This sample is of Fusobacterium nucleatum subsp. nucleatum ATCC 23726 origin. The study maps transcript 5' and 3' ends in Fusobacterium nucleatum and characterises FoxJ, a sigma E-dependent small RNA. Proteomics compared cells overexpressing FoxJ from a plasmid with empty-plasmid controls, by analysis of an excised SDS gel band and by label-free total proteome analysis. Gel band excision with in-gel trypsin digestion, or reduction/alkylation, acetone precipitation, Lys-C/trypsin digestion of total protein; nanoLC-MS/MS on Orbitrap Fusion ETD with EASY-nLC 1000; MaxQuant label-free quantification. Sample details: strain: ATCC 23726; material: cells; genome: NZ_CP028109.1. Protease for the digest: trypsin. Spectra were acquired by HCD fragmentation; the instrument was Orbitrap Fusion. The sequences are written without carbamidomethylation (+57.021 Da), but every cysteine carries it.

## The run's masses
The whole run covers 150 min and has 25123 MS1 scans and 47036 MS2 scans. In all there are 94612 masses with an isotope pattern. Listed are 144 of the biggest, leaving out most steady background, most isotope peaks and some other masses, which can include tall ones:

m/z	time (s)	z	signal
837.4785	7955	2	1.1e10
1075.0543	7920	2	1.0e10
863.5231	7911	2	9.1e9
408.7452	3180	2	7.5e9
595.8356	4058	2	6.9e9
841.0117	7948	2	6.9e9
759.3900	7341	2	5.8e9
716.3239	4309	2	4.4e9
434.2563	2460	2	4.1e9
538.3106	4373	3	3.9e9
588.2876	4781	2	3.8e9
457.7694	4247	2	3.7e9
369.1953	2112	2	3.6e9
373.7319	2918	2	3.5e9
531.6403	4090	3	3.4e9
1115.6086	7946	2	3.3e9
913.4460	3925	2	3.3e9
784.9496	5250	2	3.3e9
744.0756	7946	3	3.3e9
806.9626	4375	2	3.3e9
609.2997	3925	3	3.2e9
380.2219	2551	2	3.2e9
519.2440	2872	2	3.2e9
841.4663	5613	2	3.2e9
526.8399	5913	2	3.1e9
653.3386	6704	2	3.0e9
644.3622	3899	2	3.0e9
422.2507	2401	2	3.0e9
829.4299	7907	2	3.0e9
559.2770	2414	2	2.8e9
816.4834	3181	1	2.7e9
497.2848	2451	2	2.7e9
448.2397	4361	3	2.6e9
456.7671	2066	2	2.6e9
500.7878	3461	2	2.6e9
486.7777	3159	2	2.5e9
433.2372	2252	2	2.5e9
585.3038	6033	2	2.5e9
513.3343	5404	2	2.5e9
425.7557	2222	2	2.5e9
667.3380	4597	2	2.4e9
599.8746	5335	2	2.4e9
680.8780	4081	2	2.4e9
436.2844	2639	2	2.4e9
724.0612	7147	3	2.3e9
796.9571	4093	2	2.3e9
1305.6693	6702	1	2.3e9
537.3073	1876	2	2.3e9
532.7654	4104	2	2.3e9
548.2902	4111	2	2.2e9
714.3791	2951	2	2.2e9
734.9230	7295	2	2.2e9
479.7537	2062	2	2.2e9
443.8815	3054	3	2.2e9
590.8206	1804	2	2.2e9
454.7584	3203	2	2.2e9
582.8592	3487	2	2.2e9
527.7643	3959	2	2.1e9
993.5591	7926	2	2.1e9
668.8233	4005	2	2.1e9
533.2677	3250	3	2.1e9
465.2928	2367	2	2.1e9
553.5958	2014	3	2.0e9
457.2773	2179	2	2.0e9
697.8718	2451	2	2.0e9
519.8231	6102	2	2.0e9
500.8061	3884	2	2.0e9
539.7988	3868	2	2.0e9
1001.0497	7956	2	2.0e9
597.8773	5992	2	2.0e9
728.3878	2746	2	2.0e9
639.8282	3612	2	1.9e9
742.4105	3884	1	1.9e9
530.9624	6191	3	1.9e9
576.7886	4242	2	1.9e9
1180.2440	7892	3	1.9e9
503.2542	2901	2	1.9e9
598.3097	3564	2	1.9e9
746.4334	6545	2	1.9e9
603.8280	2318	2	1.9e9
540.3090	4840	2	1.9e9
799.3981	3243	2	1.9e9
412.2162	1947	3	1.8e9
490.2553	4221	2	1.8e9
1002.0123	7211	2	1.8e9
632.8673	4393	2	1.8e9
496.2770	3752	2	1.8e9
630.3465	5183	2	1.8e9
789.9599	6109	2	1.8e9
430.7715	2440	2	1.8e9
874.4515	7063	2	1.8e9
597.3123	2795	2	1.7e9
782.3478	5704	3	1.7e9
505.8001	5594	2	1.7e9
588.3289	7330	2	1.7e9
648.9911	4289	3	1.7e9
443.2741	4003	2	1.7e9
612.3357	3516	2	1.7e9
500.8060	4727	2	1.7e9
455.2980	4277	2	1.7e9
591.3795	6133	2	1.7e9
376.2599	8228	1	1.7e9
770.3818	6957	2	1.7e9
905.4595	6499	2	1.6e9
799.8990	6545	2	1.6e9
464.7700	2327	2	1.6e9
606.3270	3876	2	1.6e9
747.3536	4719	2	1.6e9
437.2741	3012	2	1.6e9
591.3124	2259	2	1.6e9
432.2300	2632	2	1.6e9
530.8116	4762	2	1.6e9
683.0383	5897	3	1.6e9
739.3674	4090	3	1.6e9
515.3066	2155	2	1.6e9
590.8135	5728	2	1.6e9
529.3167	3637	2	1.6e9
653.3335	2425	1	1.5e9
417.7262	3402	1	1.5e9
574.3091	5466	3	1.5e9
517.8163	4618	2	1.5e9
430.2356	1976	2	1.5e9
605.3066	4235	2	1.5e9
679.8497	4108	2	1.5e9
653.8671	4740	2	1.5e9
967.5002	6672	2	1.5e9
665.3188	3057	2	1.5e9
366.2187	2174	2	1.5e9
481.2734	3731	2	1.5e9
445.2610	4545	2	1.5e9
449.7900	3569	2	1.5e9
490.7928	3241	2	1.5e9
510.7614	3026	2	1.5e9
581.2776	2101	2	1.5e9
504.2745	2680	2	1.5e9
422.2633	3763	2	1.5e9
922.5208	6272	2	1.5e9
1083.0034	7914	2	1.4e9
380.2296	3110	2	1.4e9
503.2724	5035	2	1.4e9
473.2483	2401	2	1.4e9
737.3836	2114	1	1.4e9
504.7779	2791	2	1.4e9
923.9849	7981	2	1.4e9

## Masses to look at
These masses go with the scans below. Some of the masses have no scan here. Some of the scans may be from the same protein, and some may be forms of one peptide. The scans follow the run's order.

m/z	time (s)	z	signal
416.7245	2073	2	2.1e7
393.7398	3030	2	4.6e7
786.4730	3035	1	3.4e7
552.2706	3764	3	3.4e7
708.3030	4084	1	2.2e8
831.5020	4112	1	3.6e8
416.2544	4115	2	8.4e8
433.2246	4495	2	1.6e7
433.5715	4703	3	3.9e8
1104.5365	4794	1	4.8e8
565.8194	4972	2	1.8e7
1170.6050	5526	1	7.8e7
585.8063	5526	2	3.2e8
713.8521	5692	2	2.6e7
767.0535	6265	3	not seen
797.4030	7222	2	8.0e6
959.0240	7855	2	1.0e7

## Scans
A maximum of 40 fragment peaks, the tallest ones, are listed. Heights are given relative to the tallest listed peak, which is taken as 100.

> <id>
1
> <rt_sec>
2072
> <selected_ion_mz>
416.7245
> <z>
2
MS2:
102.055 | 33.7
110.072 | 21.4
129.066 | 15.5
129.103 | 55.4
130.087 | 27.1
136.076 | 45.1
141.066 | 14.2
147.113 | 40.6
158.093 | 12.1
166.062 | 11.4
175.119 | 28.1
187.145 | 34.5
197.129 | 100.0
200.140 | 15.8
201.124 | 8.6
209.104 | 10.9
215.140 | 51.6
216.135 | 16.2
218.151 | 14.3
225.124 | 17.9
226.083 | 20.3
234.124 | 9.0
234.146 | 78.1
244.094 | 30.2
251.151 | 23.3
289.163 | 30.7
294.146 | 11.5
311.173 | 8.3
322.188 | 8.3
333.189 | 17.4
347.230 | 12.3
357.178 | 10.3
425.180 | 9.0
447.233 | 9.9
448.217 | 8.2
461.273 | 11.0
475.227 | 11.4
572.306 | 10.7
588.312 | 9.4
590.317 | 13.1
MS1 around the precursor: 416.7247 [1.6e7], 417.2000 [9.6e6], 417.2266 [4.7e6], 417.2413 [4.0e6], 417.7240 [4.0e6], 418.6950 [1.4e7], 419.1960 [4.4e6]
Putative peptide: ELENISK
Reliability: fair, 70%
Next best: EIENISK - speculative, 25%
I/L variants: identical fragment masses.
From: Beta-eliminating lyase (ltaE, D5RDS2)
Interpreted peaks (first sequence):
234.146 → y2
129.103 → y1-H2O
215.140 → a2
147.113 → y1
102.055 → a1
130.087 → y1-NH3
225.124 → b2-H2O
216.135 → y2-H2O
590.317 → y5
347.230 → y3
461.273 → y4
572.306 → y5-H2O
357.178 → int LEN

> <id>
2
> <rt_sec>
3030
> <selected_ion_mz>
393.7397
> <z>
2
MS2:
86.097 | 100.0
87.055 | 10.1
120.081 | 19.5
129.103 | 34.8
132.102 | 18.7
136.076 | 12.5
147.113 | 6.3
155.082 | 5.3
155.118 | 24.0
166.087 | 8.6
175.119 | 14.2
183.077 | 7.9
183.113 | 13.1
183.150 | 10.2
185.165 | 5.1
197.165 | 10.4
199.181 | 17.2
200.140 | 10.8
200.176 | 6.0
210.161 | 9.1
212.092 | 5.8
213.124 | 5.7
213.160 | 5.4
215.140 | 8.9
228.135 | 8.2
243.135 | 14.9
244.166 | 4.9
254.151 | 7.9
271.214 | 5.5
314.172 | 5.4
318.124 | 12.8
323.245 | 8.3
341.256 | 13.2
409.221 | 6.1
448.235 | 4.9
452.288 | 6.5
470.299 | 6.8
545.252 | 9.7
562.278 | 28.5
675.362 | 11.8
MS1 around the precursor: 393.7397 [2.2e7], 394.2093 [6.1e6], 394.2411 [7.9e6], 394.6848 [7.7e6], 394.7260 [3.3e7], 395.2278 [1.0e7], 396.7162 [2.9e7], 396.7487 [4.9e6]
Putative peptide: KVLEANI
Reliability: good, 95%
Next best: nothing close
From: glutamate formimidoyltransferase (ftcD, D5RBK0)
Interpreted peaks:
86.097 → imm L/I
132.102 → y1
341.256 → b3
87.055 → imm N
210.161 → b2-H2O
323.245 → b3-H2O
228.135 → y2-H2O
470.299 → b4
452.288 → b4-H2O
200.176 → a2
314.172 → int LEA

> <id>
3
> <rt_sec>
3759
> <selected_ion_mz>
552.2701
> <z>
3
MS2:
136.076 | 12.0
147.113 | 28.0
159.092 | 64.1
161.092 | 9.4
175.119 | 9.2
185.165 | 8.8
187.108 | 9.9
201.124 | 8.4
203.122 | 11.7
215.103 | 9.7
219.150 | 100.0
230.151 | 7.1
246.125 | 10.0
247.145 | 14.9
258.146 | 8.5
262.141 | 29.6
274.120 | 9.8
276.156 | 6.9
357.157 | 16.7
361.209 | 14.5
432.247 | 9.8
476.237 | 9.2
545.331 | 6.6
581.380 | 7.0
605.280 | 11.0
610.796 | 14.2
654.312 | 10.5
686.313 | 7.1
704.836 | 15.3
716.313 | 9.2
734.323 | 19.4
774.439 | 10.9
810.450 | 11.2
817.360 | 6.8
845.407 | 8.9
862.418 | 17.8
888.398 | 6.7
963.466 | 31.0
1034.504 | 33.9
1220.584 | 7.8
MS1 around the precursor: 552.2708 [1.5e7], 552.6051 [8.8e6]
Putative peptide: FVTSWATKEEDVDK
Reliability: firm, 99%
Next best: nothing close
From: Beta-eliminating lyase (ltaE, D5RDS2)
Interpreted peaks:
219.150 → a2
159.092 → imm W
1034.504 → y9
963.466 → y8
262.141 → y2
147.113 → y1
734.323 → y6
862.418 → y7
704.836 → y12++
247.145 → b2
361.209 → y3
610.796 → y10++
605.280 → y5
654.312 → y11++
246.125 → int SW-CO
187.108 → int DV-CO
274.120 → int SW
215.103 → int DV
716.313 → y6-H2O
476.237 → y4
258.146 → int KE
201.124 → int VT
1220.584 → y10
230.151 → int TK

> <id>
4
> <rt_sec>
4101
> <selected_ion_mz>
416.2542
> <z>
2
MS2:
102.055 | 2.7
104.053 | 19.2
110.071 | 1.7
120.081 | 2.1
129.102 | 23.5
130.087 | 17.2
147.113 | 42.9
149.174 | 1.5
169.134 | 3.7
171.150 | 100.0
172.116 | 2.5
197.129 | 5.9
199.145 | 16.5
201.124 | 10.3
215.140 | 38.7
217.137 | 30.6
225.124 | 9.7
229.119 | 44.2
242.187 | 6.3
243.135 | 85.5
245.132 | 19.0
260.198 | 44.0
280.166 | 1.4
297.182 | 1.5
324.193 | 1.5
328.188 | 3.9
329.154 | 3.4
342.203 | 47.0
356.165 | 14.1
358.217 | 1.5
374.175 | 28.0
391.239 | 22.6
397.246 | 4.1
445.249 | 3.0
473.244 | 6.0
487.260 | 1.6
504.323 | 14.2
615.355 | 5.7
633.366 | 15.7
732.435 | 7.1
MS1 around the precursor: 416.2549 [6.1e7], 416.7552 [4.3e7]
Putative peptide: VVELMIK
Reliability: firm, 99%
Next best: nothing close
From: glutamate formimidoyltransferase (ftcD, D5RBK0)
Interpreted peaks:
171.150 → a2
243.135 → int EL
342.203 → int VEL
229.119 → int VE
260.198 → y2
147.113 → y1
215.140 → int EL-CO
217.137 → int LM-CO
374.175 → int ELM
129.102 → y1-H2O
391.239 → y3
104.053 → imm M
245.132 → int LM
130.087 → y1-NH3
199.145 → b2
633.366 → y5
504.323 → y4
356.165 → int ELM-H2O
201.124 → int VE-CO
225.124 → int EL-H2O
732.435 → y6
242.187 → y2-H2O
473.244 → int VELM
615.355 → y5-H2O
328.188 → b3
102.055 → imm E
487.260 → int ELMI
324.193 → int VEL-H2O
358.217 → int LMI

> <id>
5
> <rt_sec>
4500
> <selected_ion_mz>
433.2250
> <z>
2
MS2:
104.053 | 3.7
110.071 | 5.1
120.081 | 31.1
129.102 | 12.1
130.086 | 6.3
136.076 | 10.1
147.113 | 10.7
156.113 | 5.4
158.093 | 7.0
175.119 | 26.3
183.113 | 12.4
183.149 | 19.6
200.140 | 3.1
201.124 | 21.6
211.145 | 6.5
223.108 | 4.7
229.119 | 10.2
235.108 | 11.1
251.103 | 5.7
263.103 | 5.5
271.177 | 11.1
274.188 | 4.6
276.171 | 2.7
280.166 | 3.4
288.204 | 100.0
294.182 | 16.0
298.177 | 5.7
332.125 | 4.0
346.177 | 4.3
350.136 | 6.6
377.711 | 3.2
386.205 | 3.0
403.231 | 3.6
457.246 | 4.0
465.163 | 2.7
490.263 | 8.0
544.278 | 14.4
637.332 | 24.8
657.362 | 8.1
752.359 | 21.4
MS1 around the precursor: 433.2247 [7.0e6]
Putative peptide: IDFSDLR
Reliability: firm, 98%
Next best: nothing close
From: cysteine-S-conjugate beta-lyase (malY, D5RBJ3)
Interpreted peaks:
288.204 → y2
120.081 → imm F
175.119 → y1
637.332 → y5
201.124 → a2
752.359 → y6
235.108 → int FS
271.177 → y2-NH3
229.119 → b2
490.263 → y4
158.093 → y1-NH3
350.136 → int DFS
263.103 → int DF
332.125 → int DFS-H2O
403.231 → y3
386.205 → y3-NH3
465.163 → int DFSD

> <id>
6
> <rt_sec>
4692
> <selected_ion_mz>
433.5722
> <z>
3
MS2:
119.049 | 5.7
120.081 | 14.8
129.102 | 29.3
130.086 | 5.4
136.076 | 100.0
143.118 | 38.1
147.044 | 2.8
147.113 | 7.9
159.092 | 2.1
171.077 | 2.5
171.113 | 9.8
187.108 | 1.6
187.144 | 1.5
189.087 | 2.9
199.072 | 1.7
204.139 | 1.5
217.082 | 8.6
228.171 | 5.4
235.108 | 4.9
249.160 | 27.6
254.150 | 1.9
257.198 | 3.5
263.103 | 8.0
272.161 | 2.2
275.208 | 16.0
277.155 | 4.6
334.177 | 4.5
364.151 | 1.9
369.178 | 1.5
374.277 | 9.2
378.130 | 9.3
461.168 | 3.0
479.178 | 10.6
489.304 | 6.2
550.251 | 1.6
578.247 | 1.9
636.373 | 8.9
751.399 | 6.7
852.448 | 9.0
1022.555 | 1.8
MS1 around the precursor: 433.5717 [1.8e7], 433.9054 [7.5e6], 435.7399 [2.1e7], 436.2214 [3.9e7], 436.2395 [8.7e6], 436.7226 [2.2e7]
Putative peptide: YLGLTDFDVKK
Reliability: firm, 99%
Next best: nothing close
From: glutamate formimidoyltransferase (ftcD, D5RBK0)
Interpreted peaks:
136.076 → imm Y
143.118 → int LG-CO
129.102 → y1-H2O
249.160 → a2
275.208 → y2
120.081 → imm F
479.178 → int TDFD
171.113 → int LG
378.130 → int DFD
374.277 → y3
852.448 → y7
636.373 → y5
217.082 → int TD
263.103 → int DF
147.113 → y1
751.399 → y6
489.304 → y4
130.086 → y1-NH3
228.171 → int VK
235.108 → int DF-CO
277.155 → b2
334.177 → b3
257.198 → y2-H2O
189.087 → int TD-CO
272.161 → int GLT
364.151 → int TDF
254.150 → int GLT-H2O
1022.555 → y9
199.072 → int TD-H2O

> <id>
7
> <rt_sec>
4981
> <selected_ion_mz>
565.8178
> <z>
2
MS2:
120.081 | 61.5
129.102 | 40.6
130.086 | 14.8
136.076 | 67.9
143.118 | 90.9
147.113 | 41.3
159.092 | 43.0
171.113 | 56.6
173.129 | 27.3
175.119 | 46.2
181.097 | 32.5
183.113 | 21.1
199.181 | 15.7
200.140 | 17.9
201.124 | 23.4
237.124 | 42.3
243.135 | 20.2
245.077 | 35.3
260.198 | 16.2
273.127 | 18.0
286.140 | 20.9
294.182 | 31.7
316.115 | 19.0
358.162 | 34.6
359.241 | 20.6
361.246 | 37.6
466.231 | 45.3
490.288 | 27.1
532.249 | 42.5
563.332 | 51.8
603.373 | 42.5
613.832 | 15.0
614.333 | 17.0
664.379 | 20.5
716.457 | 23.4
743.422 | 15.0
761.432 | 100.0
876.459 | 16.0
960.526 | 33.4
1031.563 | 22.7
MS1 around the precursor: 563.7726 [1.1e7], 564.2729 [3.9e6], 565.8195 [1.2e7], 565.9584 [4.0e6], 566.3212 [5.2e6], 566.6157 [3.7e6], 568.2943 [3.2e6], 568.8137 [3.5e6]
Putative peptide: VADEILETLK
Reliability: firm, 99%
Next best: nothing close
From: cysteine-S-conjugate beta-lyase (malY, D5RBJ3)
Interpreted peaks:
143.118 → a2
171.113 → b2
603.373 → y5
147.113 → y1
129.102 → y1-H2O
361.246 → y3
358.162 → int DEI
960.526 → y8
490.288 → y4
716.457 → y6
1031.563 → y9
286.140 → b3
316.115 → int ADE
260.198 → y2
130.086 → y1-NH3

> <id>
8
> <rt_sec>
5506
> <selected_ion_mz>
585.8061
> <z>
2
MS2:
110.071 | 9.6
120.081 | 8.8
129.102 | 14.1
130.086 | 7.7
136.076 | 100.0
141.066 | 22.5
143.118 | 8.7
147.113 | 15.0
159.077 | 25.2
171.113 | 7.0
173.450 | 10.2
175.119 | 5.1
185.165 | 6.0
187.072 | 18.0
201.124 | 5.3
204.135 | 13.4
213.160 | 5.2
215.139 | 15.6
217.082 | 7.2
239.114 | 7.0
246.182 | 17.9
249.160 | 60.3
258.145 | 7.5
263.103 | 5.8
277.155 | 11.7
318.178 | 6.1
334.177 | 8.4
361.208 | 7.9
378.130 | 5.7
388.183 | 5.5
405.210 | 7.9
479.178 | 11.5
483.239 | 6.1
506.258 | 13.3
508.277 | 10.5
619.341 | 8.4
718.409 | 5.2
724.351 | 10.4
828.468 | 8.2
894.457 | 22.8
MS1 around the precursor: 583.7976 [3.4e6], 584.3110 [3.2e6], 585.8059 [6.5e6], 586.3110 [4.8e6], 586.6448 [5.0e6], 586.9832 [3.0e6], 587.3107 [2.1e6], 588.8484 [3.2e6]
Against scan 6, this peptide measures about 128.10 Da lighter. Shared peaks include scan 6's b2, b3 and y1. Moved by the same mass: that scan's y3 to 246.182 (y2 here), y4 to 361.208 (y3 here), y5 to 508.277 (y4 here), y7 to 724.351 (y6 here), y9 to 894.457 (y8 here).
Putative peptide: YLGLTDFDVK
Reliability: firm, 99%
Next best: nothing close
From: glutamate formimidoyltransferase (ftcD, D5RBK0)
Interpreted peaks:
136.076 → imm Y
249.160 → a2
894.457 → y8
246.182 → y2
215.139 → int LT
147.113 → y1
129.102 → y1-H2O
277.155 → b2
479.178 → int TDFD
508.277 → y4
724.351 → y6
120.081 → imm F
143.118 → int LG-CO
334.177 → b3
361.208 → y3
130.086 → y1-NH3
217.082 → int TD
171.113 → int LG
263.103 → int DF
378.130 → int DFD
Probably mixed in: GESGIITHMLVITSNGK [z=3] - b2 187.072, y2 204.135, y3 318.178, y4 405.210, y5 506.258, y6 619.341, y7 718.409

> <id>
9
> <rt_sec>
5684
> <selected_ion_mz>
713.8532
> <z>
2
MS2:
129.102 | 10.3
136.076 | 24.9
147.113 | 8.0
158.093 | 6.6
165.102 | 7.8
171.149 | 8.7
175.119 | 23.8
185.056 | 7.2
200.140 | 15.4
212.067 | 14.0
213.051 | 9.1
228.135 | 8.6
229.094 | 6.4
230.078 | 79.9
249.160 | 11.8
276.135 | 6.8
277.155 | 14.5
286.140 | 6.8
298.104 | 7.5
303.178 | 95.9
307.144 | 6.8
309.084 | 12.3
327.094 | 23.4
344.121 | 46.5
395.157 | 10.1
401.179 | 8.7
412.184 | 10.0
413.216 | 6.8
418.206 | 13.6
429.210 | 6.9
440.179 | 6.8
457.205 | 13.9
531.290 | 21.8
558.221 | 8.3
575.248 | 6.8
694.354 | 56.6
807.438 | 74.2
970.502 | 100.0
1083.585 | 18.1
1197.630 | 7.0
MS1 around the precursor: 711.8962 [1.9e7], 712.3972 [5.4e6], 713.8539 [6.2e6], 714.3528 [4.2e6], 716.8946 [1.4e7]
Putative peptide: DNNLYLYLDGAR
Reliability: firm, 99%
Next best: nothing close
From: Beta-eliminating lyase (ltaE, D5RDS2)
Interpreted peaks:
970.502 → y8
303.178 → y3
230.078 → b2
807.438 → y7
694.354 → y6
344.121 → b3
136.076 → imm Y
175.119 → y1
327.094 → b3-NH3
531.290 → y5
1083.585 → y9
200.140 → int NL-CO
277.155 → int LY
212.067 → b2-H2O
457.205 → b4
418.206 → y4
249.160 → int LY-CO
213.051 → b2-NH3
401.179 → y4-NH3
228.135 → int NL
1197.630 → y10
429.210 → a4
286.140 → int LDG
440.179 → b4-NH3
158.093 → y1-NH3
229.094 → int NN

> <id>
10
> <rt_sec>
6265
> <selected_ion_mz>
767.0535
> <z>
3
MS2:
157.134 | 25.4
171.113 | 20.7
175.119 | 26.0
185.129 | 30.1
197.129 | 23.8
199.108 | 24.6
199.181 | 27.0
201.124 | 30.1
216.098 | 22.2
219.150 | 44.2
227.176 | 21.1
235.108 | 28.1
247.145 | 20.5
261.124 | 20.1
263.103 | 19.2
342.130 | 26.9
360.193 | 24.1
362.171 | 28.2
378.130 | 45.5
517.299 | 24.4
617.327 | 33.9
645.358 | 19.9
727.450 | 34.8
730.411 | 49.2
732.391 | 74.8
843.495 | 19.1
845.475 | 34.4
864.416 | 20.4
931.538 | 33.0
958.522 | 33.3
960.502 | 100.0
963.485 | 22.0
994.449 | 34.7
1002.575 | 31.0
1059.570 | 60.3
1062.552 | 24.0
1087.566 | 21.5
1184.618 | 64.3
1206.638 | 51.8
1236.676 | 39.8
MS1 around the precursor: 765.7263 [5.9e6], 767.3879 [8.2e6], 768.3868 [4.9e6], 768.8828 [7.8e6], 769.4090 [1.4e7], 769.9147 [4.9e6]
Putative peptide: LATDSYTNQVFVDLSQEQIK
Reliability: good, 90%
Next best: nothing close
From: Beta-eliminating lyase (ltaE, D5RDS2)
Interpreted peaks:
960.502 → y8
732.391 → y6
1059.570 → y9
1206.638 → y10
994.449 → b9
845.475 → y7
185.129 → b2
362.171 → int FVD
157.134 → a2
517.299 → y4
645.358 → y5
Probably mixed in: MSEPEDIIAEIER [z=2] - y1 175.119, y5 617.327, y6 730.411, y7 843.495, y8 958.522, y9 1087.566, y10 1184.618

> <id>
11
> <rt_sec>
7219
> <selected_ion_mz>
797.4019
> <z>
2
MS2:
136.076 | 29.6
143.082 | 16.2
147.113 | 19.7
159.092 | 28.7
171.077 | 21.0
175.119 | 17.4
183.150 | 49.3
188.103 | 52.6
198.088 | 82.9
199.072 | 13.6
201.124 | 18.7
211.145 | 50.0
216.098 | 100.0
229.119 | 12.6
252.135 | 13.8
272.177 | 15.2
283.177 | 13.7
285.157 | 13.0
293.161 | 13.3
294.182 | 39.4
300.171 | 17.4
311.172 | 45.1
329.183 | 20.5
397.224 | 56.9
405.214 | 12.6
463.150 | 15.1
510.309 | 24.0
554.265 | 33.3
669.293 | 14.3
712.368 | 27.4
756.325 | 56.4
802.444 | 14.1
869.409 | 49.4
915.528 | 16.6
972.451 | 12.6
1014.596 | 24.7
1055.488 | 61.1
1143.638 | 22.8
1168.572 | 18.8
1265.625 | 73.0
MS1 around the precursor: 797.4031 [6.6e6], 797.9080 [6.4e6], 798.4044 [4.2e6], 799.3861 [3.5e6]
Putative peptide: NTLPLWLSDMEFK
Reliability: firm, 99%
Next best: nothing close
From: cysteine-S-conjugate beta-lyase (malY, D5RBJ3)
Interpreted peaks:
216.098 → b2
198.088 → b2-H2O
1265.625 → y10
1055.488 → y8
397.224 → int PLW
756.325 → y6
188.103 → a2
211.145 → int LP
869.409 → y7
183.150 → int LP-CO
311.172 → b3-H2O
294.182 → y2
554.265 → y4
159.092 → imm W
712.368 → int PLWLSD
510.309 → int LPLW
329.183 → b3
147.113 → y1
1168.572 → y9
201.124 → int LS
300.171 → int LW
272.177 → int LW-CO
463.150 → int SDME
669.293 → y5
199.072 → b2-NH3
405.214 → y3-H2O

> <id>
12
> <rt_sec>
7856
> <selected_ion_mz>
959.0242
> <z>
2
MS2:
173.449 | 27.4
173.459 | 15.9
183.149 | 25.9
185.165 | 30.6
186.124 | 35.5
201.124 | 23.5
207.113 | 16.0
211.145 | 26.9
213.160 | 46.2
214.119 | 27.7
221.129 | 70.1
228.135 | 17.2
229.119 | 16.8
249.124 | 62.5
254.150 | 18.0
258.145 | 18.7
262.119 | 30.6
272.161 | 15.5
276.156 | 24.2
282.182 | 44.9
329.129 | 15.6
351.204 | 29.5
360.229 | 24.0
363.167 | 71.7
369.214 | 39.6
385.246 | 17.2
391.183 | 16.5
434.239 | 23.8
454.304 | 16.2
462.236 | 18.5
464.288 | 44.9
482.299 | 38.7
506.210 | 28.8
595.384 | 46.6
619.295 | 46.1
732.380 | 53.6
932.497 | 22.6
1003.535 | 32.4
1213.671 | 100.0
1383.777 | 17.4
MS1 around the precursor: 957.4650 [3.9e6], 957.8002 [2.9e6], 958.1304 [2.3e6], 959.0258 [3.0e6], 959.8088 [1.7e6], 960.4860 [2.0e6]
Putative peptide: TFNVAGLPIASIIIDDEK picked at isotope +1
Reliability: firm, 99%
Next best: nothing close
From: cysteine-S-conjugate beta-lyase (malY, D5RBJ3)
Interpreted peaks:
1213.671 → y11
363.167 → b3
221.129 → a2
249.124 → b2
732.380 → y6
595.384 → int PIASII
619.295 → y5
282.182 → int PIA
369.214 → int PIAS
482.299 → int PIASI
186.124 → int NV-CO
1003.535 → y9
262.119 → int FN
506.210 → y4
214.119 → int NV
211.145 → int LP
183.149 → int LP-CO
276.156 → y2
434.239 → a4
201.124 → int SI
932.497 → y8
258.145 → y2-H2O
462.236 → b4
254.150 → int IAS-H2O
1383.777 → y13
228.135 → int VAG
385.246 → int IASI
229.119 → int ID
391.183 → y3
272.161 → int IAS

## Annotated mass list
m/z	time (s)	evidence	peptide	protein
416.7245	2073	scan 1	ELENISK (I or L uncertain)	ltaE
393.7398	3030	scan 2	KVLEANI	ftcD
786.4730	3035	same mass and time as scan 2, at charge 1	KVLEANI	ftcD
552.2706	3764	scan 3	FVTSWATKEEDVDK	ltaE
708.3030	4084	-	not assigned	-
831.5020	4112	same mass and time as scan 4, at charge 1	VVELMIK	ftcD
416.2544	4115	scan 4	VVELMIK	ftcD
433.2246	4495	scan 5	IDFSDLR	malY
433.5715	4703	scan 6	YLGLTDFDVKK	ftcD
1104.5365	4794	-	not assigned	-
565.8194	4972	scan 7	VADEILETLK	malY
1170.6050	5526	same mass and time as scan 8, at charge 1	YLGLTDFDVK	ftcD
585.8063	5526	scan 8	YLGLTDFDVK	ftcD
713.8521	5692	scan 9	DNNLYLYLDGAR	ltaE
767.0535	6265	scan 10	LATDSYTNQVFVDLSQEQIK	ltaE
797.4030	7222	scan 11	NTLPLWLSDMEFK	malY
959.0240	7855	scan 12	TFNVAGLPIASIIIDDEK picked at isotope +1	malY

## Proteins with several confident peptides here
- Scans 1, 3, 9 and 10: 4 peptides of Beta-eliminating lyase (ltaE, D5RDS2). These scans cover residues 151-157, 161-172, 277-296 and 319-332 of its 340 residues.
- Scans 2, 4, 6 and 8: 4 peptides of glutamate formimidoyltransferase (ftcD, D5RBK0). These scans cover residues 298-321 of its 321 residues.
- Scans 5, 7, 11 and 12: 4 peptides of cysteine-S-conjugate beta-lyase (malY, D5RBJ3). These scans cover residues 33-55, 152-158 and 238-255 of its 398 residues.